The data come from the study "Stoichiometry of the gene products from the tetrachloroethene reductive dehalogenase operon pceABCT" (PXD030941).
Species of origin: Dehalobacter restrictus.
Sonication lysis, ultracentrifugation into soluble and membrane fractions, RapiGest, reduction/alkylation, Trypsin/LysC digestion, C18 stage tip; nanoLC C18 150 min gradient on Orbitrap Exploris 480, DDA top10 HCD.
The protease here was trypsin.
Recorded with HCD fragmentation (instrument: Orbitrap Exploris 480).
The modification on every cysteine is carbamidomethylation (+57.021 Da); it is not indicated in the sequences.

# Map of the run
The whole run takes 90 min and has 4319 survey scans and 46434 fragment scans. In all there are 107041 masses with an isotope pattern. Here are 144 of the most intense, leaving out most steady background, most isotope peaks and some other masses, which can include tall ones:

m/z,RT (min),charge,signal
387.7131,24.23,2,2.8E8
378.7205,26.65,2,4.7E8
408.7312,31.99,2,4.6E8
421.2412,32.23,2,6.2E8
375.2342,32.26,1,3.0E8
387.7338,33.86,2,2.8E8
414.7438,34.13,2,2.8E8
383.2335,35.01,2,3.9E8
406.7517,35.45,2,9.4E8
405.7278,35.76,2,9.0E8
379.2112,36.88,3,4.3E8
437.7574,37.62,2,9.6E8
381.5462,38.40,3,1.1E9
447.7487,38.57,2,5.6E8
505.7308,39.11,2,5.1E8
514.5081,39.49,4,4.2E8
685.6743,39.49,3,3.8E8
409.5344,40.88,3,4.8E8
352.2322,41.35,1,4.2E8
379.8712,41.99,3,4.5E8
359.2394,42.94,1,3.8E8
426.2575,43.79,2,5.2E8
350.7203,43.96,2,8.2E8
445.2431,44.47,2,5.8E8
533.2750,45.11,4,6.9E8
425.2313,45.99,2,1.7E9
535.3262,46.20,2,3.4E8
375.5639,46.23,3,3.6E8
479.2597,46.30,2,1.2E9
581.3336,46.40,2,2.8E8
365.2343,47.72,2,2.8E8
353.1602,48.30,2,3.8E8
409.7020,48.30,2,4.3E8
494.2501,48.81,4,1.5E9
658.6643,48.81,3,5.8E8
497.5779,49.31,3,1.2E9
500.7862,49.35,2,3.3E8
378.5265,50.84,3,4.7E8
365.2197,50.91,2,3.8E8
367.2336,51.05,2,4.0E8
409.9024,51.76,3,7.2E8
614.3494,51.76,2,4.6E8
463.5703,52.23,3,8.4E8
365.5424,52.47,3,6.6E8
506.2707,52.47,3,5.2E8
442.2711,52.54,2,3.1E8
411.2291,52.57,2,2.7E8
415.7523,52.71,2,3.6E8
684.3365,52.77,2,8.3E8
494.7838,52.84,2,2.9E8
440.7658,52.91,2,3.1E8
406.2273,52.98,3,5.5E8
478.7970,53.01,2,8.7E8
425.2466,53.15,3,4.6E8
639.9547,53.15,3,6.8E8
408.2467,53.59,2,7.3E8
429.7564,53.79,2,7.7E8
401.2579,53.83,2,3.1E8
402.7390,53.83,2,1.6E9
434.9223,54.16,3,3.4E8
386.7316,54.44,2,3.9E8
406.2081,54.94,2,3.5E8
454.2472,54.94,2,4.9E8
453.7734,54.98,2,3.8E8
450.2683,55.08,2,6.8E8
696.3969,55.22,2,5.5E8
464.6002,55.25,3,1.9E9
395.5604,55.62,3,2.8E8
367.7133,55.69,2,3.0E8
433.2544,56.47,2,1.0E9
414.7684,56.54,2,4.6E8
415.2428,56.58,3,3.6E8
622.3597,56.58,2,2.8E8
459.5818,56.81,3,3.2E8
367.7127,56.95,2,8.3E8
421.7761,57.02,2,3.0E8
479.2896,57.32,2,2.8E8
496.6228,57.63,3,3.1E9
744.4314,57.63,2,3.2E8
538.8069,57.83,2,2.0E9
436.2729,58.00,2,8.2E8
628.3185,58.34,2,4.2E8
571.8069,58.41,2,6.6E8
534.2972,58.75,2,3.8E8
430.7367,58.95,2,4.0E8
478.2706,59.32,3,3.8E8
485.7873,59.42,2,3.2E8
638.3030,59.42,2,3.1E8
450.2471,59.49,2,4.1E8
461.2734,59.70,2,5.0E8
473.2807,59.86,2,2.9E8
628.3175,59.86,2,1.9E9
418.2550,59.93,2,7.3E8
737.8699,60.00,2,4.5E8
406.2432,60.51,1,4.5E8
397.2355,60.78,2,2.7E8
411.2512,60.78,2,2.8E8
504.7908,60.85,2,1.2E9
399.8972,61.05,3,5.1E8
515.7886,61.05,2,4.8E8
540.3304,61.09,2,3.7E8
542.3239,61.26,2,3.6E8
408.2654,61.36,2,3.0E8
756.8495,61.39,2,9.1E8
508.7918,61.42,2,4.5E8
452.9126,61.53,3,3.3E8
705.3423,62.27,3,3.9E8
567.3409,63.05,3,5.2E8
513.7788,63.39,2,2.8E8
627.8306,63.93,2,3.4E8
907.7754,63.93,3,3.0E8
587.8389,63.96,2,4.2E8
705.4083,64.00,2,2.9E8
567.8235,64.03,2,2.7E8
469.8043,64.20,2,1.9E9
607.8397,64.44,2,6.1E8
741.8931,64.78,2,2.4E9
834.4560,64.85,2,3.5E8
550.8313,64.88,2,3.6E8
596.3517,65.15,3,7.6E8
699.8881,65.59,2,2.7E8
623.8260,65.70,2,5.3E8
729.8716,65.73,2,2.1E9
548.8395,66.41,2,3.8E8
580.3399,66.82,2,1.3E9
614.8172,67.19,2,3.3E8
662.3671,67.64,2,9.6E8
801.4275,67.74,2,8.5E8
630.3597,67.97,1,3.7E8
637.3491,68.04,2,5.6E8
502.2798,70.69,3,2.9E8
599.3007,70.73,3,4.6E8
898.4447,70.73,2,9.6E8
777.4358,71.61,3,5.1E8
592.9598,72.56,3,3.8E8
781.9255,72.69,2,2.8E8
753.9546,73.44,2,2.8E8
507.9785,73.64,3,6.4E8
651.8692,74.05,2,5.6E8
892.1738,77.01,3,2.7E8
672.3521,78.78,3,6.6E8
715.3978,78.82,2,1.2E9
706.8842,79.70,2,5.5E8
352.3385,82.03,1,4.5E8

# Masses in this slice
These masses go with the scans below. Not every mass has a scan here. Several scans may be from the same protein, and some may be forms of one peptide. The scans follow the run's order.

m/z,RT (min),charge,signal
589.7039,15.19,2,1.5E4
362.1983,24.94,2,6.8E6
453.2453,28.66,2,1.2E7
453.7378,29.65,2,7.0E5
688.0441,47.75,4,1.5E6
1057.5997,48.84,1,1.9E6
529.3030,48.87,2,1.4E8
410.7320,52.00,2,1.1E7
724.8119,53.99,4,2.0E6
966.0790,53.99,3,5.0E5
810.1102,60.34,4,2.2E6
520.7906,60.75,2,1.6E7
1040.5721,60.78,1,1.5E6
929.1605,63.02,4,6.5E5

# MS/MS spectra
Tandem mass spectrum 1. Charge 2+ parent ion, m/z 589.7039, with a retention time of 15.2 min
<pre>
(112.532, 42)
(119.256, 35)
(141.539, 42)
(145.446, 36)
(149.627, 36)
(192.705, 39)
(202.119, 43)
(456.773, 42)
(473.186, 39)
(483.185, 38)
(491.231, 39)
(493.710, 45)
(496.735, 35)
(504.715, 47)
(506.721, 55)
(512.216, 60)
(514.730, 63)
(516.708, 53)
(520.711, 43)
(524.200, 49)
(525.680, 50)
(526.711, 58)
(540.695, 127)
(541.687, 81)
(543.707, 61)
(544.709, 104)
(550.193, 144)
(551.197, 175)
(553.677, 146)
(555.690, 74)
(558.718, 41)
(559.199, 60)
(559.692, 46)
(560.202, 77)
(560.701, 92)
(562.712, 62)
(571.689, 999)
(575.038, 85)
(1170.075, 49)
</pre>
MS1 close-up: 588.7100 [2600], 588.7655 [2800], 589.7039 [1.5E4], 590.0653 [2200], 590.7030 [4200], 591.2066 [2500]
Annotation: no assignments
Match: no peptide assigned

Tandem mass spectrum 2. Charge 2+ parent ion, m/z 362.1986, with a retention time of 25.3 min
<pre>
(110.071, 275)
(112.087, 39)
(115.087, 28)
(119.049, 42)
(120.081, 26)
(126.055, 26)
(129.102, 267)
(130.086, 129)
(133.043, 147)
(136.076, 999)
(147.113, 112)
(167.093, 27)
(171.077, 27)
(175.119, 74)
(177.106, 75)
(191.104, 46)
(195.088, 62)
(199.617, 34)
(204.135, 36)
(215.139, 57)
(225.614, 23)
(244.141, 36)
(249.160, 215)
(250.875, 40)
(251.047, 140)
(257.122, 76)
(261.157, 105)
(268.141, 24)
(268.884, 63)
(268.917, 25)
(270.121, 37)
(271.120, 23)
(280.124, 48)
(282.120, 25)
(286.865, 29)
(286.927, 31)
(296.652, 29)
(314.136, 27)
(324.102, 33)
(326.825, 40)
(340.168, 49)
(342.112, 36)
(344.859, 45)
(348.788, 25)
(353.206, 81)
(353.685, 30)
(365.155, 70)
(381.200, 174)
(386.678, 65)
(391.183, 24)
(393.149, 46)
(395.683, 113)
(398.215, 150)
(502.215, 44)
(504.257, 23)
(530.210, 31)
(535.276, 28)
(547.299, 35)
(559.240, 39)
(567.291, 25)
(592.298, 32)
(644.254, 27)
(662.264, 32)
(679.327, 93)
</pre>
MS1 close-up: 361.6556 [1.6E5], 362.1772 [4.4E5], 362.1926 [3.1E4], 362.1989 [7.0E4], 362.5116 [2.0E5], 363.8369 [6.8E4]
Annotation: no assignments
Match: unassigned
Several fragments fit a peptide of similar m/z: YIESGHHGGK, charge 3, m/z 362.18; its peaks: y1 147.113, y2 204.135, y3 261.157, y4 398.215, y5 535.276, y6 592.298, y7 679.327

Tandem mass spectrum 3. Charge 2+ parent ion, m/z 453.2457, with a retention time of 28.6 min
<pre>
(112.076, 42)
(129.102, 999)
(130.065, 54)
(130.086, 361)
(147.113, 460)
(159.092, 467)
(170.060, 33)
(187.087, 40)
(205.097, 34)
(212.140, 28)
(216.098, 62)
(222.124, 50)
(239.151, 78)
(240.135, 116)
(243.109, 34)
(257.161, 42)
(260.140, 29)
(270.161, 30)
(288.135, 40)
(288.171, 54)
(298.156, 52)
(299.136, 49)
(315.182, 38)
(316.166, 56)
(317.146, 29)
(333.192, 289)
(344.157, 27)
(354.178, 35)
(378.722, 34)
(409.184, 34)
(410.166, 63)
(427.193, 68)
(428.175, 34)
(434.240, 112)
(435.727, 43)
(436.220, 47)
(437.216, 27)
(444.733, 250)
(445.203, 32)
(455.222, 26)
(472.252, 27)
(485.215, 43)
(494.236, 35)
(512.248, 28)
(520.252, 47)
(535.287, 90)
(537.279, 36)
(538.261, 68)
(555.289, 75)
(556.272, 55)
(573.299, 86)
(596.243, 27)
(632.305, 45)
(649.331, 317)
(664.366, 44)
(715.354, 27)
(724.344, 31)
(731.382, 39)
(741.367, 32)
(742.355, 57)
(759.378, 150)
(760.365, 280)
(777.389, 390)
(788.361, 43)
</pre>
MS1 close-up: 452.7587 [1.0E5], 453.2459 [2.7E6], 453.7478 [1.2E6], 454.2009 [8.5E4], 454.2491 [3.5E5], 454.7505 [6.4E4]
Annotation:
147.113,y1 +K
333.192,y2 +W
434.240,y3 +T
535.287,y4 +T
649.331,y5 +N
777.389,y6 +Q
257.161,b2 +KQ
472.252,b4 +NT
573.299,b5 +T
759.378,b6 +W
129.102,y1-H2O
130.086,y1-NH3
315.182,y2-H2O
316.166,y2-NH3
632.305,y5-NH3
760.365,y6-NH3
239.151,b2-H2O
240.135,b2-NH3
354.178,b3-NH3
455.222,b4-NH3
555.289,b5-H2O
556.272,b5-NH3
741.367,b6-H2O
742.355,b6-NH3
731.382,a6
444.733,precursor-NH3++
216.098,NT internal
243.109,QN internal
260.140,TW-CO internal
288.135,TW internal
299.136,NTT-H2O internal
317.146,NTT internal
344.157,QNT internal
445.203,QNTT internal
159.092,W immonium
Match: KQNTTWK
Estimated confidence: 99%

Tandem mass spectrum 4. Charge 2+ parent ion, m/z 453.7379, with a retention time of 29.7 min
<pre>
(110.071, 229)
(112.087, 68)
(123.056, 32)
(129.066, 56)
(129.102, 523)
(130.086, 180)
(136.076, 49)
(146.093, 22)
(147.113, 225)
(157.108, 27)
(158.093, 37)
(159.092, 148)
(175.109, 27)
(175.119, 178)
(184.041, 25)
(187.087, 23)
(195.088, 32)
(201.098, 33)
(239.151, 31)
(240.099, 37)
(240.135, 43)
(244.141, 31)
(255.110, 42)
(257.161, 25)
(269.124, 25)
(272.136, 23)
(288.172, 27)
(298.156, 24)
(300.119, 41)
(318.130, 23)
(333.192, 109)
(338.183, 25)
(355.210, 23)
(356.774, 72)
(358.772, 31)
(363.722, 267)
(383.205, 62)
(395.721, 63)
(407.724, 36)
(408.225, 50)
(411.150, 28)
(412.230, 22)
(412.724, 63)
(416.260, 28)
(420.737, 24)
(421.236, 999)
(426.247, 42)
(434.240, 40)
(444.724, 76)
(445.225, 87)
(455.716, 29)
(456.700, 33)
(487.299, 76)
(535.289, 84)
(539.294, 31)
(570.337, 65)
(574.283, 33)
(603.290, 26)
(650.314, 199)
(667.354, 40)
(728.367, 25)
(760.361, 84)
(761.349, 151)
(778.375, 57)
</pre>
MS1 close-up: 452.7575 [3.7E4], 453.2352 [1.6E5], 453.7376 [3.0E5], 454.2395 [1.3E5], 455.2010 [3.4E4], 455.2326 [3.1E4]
Compared with scan 3, the neutral mass is about 0.98 Da heavier. Recurring here: that scan's b2, y1, y2, y3 and y4. Moved by the same mass: scan 3's b5 to 574.283, b6 to 760.361, y5 to 650.314, y6 to 778.375.
Annotation:
147.113,y1 +K
333.192,y2 +W
434.240,y3 +T
535.289,y4 +T
650.314,y5 +N[+0.9840]
778.375,y6 +Q
257.161,b2 +KQ
574.283,b5 +N[+0.9840]TT
760.361,b6 +W
129.102,y1-H2O
130.086,y1-NH3
761.349,y6-NH3
239.151,b2-H2O
240.135,b2-NH3
445.225,precursor-NH3++
300.119,N[+0.9840]TT-H2O internal
318.130,N[+0.9840]TT internal
159.092,W immonium
Match: KQN[+0.9840]TTWK
Estimated confidence: 99%

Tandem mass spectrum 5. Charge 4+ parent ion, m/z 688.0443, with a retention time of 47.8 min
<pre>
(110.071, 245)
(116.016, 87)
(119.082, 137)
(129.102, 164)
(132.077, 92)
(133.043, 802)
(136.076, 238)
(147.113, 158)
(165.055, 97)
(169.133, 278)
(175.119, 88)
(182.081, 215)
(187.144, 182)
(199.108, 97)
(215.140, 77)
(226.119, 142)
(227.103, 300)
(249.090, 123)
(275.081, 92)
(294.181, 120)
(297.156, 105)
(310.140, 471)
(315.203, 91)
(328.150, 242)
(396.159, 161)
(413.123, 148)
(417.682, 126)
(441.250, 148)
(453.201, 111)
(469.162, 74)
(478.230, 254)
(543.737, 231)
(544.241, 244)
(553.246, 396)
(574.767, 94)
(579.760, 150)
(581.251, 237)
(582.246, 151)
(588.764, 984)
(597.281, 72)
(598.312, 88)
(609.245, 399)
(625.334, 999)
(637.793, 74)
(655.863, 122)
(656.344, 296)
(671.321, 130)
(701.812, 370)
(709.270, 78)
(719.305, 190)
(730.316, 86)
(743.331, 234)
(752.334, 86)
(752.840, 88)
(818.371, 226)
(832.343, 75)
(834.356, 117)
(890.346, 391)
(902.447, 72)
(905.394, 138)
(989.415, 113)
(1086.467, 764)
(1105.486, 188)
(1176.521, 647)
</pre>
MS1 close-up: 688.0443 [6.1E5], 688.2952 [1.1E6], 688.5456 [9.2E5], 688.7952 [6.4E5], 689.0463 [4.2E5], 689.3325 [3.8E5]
Annotation:
182.081,y1 +Y
478.230,y4 +PQA
730.316,y6 +DH
890.346,y7 +C
989.415,y8 +V
1086.467,y9 +P
543.737,y9++
275.081,b2 +NC
469.162,b4 +GH
582.246,b5 +I
719.305,b6 +H
818.371,b7 +V
1105.486,b10 +GTE
553.246,b10++
1176.521,b11 +A
588.764,b11++
701.812,b13++ +PE
752.334,b14++ +T
544.241,b10-H2O++
579.760,b11-H2O++
743.331,b14-H2O++
199.108,PE-CO internal
226.119,PQ internal
227.103,PE internal
297.156,PQA internal
310.140,PET-H2O internal
328.150,PET internal
413.123,CDH internal
609.245,PVCDH internal
110.071,H immonium
133.043,C(cam) immonium
136.076,Y immonium
752.840,b14++ isotope
Match: NCGHIHVGTEAPETCPVCDHPQAY
Estimated confidence: 99%

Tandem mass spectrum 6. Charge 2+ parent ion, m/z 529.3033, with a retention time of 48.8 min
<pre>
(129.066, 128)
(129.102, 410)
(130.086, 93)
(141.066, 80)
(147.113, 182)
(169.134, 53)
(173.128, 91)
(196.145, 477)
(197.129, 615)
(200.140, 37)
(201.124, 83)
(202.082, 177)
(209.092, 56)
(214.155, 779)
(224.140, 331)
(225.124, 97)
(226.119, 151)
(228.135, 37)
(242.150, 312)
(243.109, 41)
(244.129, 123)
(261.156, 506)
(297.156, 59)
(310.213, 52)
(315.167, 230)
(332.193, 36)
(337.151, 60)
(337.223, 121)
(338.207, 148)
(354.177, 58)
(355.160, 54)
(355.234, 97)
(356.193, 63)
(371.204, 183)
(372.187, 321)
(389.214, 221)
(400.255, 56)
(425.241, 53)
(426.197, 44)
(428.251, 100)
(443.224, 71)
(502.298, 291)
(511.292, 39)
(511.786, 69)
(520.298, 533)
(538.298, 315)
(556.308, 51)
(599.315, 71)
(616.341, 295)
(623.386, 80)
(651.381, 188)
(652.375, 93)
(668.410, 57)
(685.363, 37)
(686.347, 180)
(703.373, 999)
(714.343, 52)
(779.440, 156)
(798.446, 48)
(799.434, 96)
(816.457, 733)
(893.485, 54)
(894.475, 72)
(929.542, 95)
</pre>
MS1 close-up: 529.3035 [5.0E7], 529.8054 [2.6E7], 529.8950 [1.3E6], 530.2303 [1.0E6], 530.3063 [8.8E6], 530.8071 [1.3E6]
Annotation:
147.113,y1 +K
261.156,y2 +N
389.214,y3 +Q
502.298,y4 +L
616.341,y5 +N
703.373,y6 +S
816.457,y7 +L
929.542,y8 +L
242.150,b2 +QL
355.234,b3 +L
556.308,b5 +SN
129.102,y1-H2O
130.086,y1-NH3
244.129,y2-NH3
371.204,y3-H2O
372.187,y3-NH3
599.315,y5-NH3
685.363,y6-H2O
686.347,y6-NH3
798.446,y7-H2O
799.434,y7-NH3
224.140,b2-H2O
225.124,b2-NH3
337.223,b3-H2O
338.207,b3-NH3
425.241,b4-NH3
538.298,b5-H2O
651.381,b6-H2O
779.440,b7-H2O
893.485,b8-H2O
894.475,b8-NH3
214.155,a2
520.298,precursor-H2O++
173.128,LS-CO internal
200.140,NL-CO internal
201.124,LS internal
202.082,SN internal
228.135,NL internal
243.109,QN internal
297.156,LSN-H2O internal
315.167,LSN internal
356.193,NLQ internal
428.251,LLSN internal
443.224,SNLQ internal
Match: QLLSNLQNK
Estimated confidence: 99%

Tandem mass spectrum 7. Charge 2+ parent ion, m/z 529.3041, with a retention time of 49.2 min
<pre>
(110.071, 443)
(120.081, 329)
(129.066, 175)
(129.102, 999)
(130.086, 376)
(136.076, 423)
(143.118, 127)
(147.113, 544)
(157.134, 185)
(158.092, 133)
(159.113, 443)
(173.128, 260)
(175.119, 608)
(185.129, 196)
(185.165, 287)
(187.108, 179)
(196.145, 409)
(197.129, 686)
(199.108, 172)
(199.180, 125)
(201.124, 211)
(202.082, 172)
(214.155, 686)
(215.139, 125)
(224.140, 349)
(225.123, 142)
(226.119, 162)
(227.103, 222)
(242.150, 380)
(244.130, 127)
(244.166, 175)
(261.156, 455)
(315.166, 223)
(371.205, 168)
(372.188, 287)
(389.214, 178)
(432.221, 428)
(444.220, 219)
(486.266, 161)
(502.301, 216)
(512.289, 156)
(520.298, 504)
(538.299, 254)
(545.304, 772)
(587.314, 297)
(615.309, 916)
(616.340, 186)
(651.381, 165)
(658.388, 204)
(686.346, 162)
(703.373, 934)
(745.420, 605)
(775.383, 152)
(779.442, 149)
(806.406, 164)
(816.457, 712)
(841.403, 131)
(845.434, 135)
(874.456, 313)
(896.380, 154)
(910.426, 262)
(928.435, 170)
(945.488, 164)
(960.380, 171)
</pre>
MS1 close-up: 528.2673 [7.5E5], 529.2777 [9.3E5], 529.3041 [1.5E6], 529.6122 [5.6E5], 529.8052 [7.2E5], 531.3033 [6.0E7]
Same precursor as scan 6 and at about the same time. The peaks in common include scan 6's b2, y1, y2, y3, y4, y5, y6 and y7.
Annotation:
147.113,y1 +K
261.156,y2 +N
389.214,y3 +Q
502.301,y4 +L
616.340,y5 +N
703.373,y6 +S
816.457,y7 +L
242.150,b2 +QL
129.102,y1-H2O
130.086,y1-NH3
244.130,y2-NH3
371.205,y3-H2O
372.188,y3-NH3
686.346,y6-NH3
224.140,b2-H2O
225.123,b2-NH3
538.299,b5-H2O
651.381,b6-H2O
779.442,b7-H2O
214.155,a2
520.298,precursor-H2O++
315.166,LSN internal
Match: QLLSNLQNK
Estimated confidence: 99%

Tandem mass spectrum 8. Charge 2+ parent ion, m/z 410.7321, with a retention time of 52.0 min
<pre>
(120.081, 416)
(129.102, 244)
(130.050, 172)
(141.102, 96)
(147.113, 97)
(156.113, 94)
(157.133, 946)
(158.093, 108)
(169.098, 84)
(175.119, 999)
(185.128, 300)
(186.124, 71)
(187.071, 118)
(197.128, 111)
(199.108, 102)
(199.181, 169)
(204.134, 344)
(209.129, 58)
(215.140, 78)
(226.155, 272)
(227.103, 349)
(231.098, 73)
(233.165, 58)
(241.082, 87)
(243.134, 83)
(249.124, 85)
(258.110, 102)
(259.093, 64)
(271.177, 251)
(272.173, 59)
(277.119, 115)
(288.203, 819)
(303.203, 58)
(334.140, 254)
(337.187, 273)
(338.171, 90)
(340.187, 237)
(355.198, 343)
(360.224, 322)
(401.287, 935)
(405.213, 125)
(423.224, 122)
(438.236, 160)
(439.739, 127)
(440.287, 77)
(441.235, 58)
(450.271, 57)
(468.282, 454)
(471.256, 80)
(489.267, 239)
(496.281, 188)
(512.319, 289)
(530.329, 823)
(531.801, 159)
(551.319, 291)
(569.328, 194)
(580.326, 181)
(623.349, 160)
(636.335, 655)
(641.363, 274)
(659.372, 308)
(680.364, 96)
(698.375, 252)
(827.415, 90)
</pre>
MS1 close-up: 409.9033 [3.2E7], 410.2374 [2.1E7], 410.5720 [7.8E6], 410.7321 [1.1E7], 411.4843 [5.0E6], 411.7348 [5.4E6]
Annotation:
147.113,y1 +K
204.134,y2 +G
303.203,y3 +V
360.224,y4 +G
489.267,y5 +E
636.335,y6 +F
185.128,b2 +AL
129.102,y1-H2O
186.124,y2-H2O
471.256,y5-H2O
157.133,a2
334.140,FEG internal
120.081,F immonium
Match: ALFEGVGK
Estimated confidence: 99%

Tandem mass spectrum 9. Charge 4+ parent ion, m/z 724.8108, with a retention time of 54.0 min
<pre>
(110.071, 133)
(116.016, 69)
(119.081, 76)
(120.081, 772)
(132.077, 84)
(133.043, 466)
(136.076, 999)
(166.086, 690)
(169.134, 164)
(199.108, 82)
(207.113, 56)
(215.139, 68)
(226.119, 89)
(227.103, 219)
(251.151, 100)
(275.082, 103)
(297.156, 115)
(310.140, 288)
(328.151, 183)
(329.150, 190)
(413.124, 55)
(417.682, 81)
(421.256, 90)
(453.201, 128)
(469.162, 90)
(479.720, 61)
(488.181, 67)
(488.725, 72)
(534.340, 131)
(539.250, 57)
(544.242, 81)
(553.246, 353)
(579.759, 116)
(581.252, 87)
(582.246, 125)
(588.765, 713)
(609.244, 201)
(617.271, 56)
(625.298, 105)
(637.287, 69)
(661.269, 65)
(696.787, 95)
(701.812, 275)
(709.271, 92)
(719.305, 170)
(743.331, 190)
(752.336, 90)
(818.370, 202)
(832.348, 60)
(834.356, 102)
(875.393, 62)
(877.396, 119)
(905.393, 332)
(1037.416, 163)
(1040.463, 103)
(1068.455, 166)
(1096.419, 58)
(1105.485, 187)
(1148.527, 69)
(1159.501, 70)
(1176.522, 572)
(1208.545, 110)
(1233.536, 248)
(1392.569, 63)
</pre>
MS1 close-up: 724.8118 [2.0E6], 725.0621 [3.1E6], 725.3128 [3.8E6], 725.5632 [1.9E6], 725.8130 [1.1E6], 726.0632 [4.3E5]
Against scan 5, the neutral mass is about 147.07 Da heavier. Recurring here: that scan's b6, b7, b10, b10++, b11, b11++, b13++ and b14++. Shifted by that mass, divided by the ion's charge: scan 5's y1 to 329.150 (y2 here), y4 to 625.298 (y5 here), y7 to 1037.416 (y8 here), y9 to 1233.536 (y10 here), y9++ to 617.271 (y10++ here).
Annotation:
166.086,y1 +F
329.150,y2 +Y
625.298,y5 +PQA
1037.416,y8 +CDH
1233.536,y10 +PV
617.271,y10++
275.082,b2 +NC
469.162,b4 +GH
582.246,b5 +I
719.305,b6 +H
818.370,b7 +V
875.393,b8 +G
488.725,b9++ +T
1105.485,b10 +E
553.246,b10++
1176.522,b11 +A
588.765,b11++
637.287,b12++ +P
701.812,b13++ +E
752.336,b14++ +T
832.348,b15++ +C
479.720,b9-H2O++
544.242,b10-H2O++
1159.501,b11-NH3
579.759,b11-H2O++
743.331,b14-H2O++
1148.527,a11
199.108,PE-CO internal
226.119,PQ internal
227.103,PE internal
251.151,HI internal
297.156,PQA internal
310.140,PET-H2O internal
328.151,PET internal
413.124,CDH internal
488.181,PETC internal
609.244,PVCDH internal
110.071,H immonium
120.081,F immonium
133.043,C(cam) immonium
136.076,Y immonium
Match: NCGHIHVGTEAPETCPVCDHPQAYF
Estimated confidence: 99%

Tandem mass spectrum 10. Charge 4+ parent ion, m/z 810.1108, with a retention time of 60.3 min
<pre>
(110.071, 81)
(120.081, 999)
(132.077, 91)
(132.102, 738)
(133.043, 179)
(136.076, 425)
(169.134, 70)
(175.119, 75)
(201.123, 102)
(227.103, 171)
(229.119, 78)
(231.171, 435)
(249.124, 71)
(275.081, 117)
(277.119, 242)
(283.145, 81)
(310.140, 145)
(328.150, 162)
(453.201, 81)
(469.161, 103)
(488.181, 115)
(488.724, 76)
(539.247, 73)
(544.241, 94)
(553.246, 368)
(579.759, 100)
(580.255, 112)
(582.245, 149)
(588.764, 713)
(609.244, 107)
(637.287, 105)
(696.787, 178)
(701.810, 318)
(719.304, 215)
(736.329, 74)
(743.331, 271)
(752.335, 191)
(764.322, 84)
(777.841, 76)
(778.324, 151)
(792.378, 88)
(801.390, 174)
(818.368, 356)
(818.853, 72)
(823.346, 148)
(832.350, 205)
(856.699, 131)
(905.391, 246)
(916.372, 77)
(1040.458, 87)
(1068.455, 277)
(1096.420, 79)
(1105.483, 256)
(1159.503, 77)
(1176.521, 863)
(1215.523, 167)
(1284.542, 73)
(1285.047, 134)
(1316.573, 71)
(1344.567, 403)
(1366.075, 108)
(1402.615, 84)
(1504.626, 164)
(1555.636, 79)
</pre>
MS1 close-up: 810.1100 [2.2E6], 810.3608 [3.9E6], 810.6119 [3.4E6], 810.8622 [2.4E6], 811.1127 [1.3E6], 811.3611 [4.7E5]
Relative to scan 9, this peptide measures about 341.20 Da heavier. Shared peaks include scan 9's b10, b10++, b11, b11++, b12++, b13++, b14++ and b15++.
Annotation:
132.102,y1 +I
231.171,y2 +V
275.081,b2 +NC
469.161,b4 +GH
582.245,b5 +I
719.304,b6 +H
818.368,b7 +V
488.724,b9++ +GT
1105.483,b10 +E
553.246,b10++
1176.521,b11 +A
588.764,b11++
637.287,b12++ +P
1402.615,b13 +E
701.810,b13++
752.335,b14++ +T
832.350,b15++ +C
1284.542,b23++
856.699,b23+++
1366.075,b24++ +Y
544.241,b10-H2O++
1159.503,b11-NH3
579.759,b11-H2O++
580.255,b11-NH3++
743.331,b14-H2O++
823.346,b15-H2O++
201.123,EV-CO internal
227.103,PE internal
229.119,EV internal
249.124,FE-CO internal
277.119,FE internal
310.140,PET-H2O internal
328.150,PET internal
488.181,PETC internal
539.247,YFEV internal
609.244,PVCDH internal
736.329,PQAYFE internal
110.071,H immonium
120.081,F immonium
133.043,C(cam) immonium
136.076,Y immonium
1285.047,b23++ isotope
Match: NCGHIHVGTEAPETCPVCDHPQAYFEVI
Estimated confidence: 99%

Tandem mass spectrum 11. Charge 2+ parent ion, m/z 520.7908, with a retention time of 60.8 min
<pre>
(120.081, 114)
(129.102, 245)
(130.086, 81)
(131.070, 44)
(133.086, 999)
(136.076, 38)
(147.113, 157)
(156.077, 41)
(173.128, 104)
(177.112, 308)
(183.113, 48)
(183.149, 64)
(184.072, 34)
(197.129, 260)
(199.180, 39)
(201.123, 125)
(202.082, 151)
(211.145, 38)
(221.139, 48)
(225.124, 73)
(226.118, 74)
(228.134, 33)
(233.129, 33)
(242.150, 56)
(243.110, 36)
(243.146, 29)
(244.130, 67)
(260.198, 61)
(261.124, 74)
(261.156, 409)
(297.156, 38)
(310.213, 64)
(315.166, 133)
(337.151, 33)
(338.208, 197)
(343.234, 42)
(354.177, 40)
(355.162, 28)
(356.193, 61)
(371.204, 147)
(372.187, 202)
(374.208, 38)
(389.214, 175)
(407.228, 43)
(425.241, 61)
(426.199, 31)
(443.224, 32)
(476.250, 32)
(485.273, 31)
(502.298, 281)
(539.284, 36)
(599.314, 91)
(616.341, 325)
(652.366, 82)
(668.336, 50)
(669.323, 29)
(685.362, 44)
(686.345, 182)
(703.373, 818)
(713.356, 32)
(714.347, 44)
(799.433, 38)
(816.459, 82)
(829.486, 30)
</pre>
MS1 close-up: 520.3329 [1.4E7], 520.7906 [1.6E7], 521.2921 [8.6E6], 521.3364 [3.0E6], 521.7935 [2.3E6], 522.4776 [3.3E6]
Against scan 6, the neutral mass is about 17.03 Da lighter. The peaks in common include scan 6's y1, y2, y3, y4, y5, y6 and y7. Moved by the same mass: that scan's b2 to 225.124, b3 to 338.208, b5 to 539.284.
Annotation:
147.113,y1 +K
261.156,y2 +N
389.214,y3 +Q
502.298,y4 +L
616.341,y5 +N
703.373,y6 +S
816.459,y7 +L
225.124,b2 +[-17.0265]-QL
338.208,b3 +L
425.241,b4 +S
539.284,b5 +N
652.366,b6 +L
129.102,y1-H2O
130.086,y1-NH3
243.146,y2-H2O
244.130,y2-NH3
371.204,y3-H2O
372.187,y3-NH3
485.273,y4-NH3
599.314,y5-NH3
685.362,y6-H2O
686.345,y6-NH3
799.433,y7-NH3
407.228,b4-H2O
197.129,a2
310.213,a3
173.128,LS-CO internal
183.113,LS-H2O internal
184.072,SN-H2O internal
201.123,LS internal
202.082,SN internal
228.134,NL internal
242.150,LQ internal
243.110,QN internal
297.156,LSN-H2O internal
315.166,LSN internal
356.193,NLQ internal
443.224,SNLQ internal
Match: [-17.0265]-QLLSNLQNK
Estimated confidence: 99%

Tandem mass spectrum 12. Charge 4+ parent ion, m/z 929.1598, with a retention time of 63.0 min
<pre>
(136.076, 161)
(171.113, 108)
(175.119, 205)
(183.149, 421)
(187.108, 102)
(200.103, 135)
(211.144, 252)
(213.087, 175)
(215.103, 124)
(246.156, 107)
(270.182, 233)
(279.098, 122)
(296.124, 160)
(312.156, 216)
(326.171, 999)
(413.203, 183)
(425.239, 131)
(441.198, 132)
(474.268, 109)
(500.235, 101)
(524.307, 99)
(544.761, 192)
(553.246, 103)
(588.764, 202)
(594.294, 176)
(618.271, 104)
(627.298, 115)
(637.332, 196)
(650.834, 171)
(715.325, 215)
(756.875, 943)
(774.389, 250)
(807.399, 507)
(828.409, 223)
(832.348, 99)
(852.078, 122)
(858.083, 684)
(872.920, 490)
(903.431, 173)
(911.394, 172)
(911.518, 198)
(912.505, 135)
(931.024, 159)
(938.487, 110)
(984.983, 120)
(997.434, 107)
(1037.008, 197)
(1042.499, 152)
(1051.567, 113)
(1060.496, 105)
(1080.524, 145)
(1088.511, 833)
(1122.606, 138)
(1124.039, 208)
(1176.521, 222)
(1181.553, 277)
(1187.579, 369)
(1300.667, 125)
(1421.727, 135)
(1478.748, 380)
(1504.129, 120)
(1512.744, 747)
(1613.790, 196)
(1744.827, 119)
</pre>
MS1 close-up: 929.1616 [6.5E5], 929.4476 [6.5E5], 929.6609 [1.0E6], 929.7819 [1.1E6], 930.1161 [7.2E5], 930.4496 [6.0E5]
Compared with scan 10, this peptide measures about 476.20 Da heavier. Recurring here: that scan's b10++, b11, b11++ and b15++.
Annotation:
296.124,y2 +NY
553.246,b10++
1176.521,b11 +A
588.764,b11++
832.348,b15++
1504.129,b26++
279.098,y2-NH3
136.076,Y immonium
Match: NCGHIHVGTEAPETCPVCDHPQAYFEVIAQNY
Estimated confidence: 60%
Other possibilities: none of these (prob. 40%)

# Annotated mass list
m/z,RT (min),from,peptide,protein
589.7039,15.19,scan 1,not assigned,-
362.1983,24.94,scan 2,not assigned,-
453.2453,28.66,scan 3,KQNTTWK,Rubrerythrin family protein (A0A857DHP0)
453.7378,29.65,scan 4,KQN[+0.9840]TTWK,Rubrerythrin family protein (A0A857DHP0)
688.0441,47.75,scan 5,NCGHIHVGTEAPETCPVCDHPQAY,Rubrerythrin family protein (A0A857DHP0)
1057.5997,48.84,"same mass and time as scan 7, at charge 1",QLLSNLQNK,Rubrerythrin family protein (A0A857DHP0)
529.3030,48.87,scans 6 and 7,QLLSNLQNK,Rubrerythrin family protein (A0A857DHP0)
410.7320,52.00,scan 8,ALFEGVGK,Rubrerythrin family protein (A0A857DHP0)
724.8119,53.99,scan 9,NCGHIHVGTEAPETCPVCDHPQAYF,Rubrerythrin family protein (A0A857DHP0)
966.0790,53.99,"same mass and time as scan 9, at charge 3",NCGHIHVGTEAPETCPVCDHPQAYF,Rubrerythrin family protein (A0A857DHP0)
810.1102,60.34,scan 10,NCGHIHVGTEAPETCPVCDHPQAYFEVI,Rubrerythrin family protein (A0A857DHP0)
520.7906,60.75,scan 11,[-17.0265]-QLLSNLQNK,Rubrerythrin family protein (A0A857DHP0)
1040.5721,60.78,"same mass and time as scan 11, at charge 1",[-17.0265]-QLLSNLQNK,Rubrerythrin family protein (A0A857DHP0)
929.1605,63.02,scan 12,NCGHIHVGTEAPETCPVCDHPQAYFEVIAQNY (uncertain),"Rubrerythrin family protein (A0A857DHP0), if the peptide is right"

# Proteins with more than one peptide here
- Scans 3, 4, 5, 6, 7, 8, 9, 10 and 11: 6 peptides of Rubrerythrin family protein (GQ588_04790, A0A857DHP0). These scans cover residues 106-113, 124-132, 138-144 and 147-174 of its 178 residues. Scan 12 may belong here too.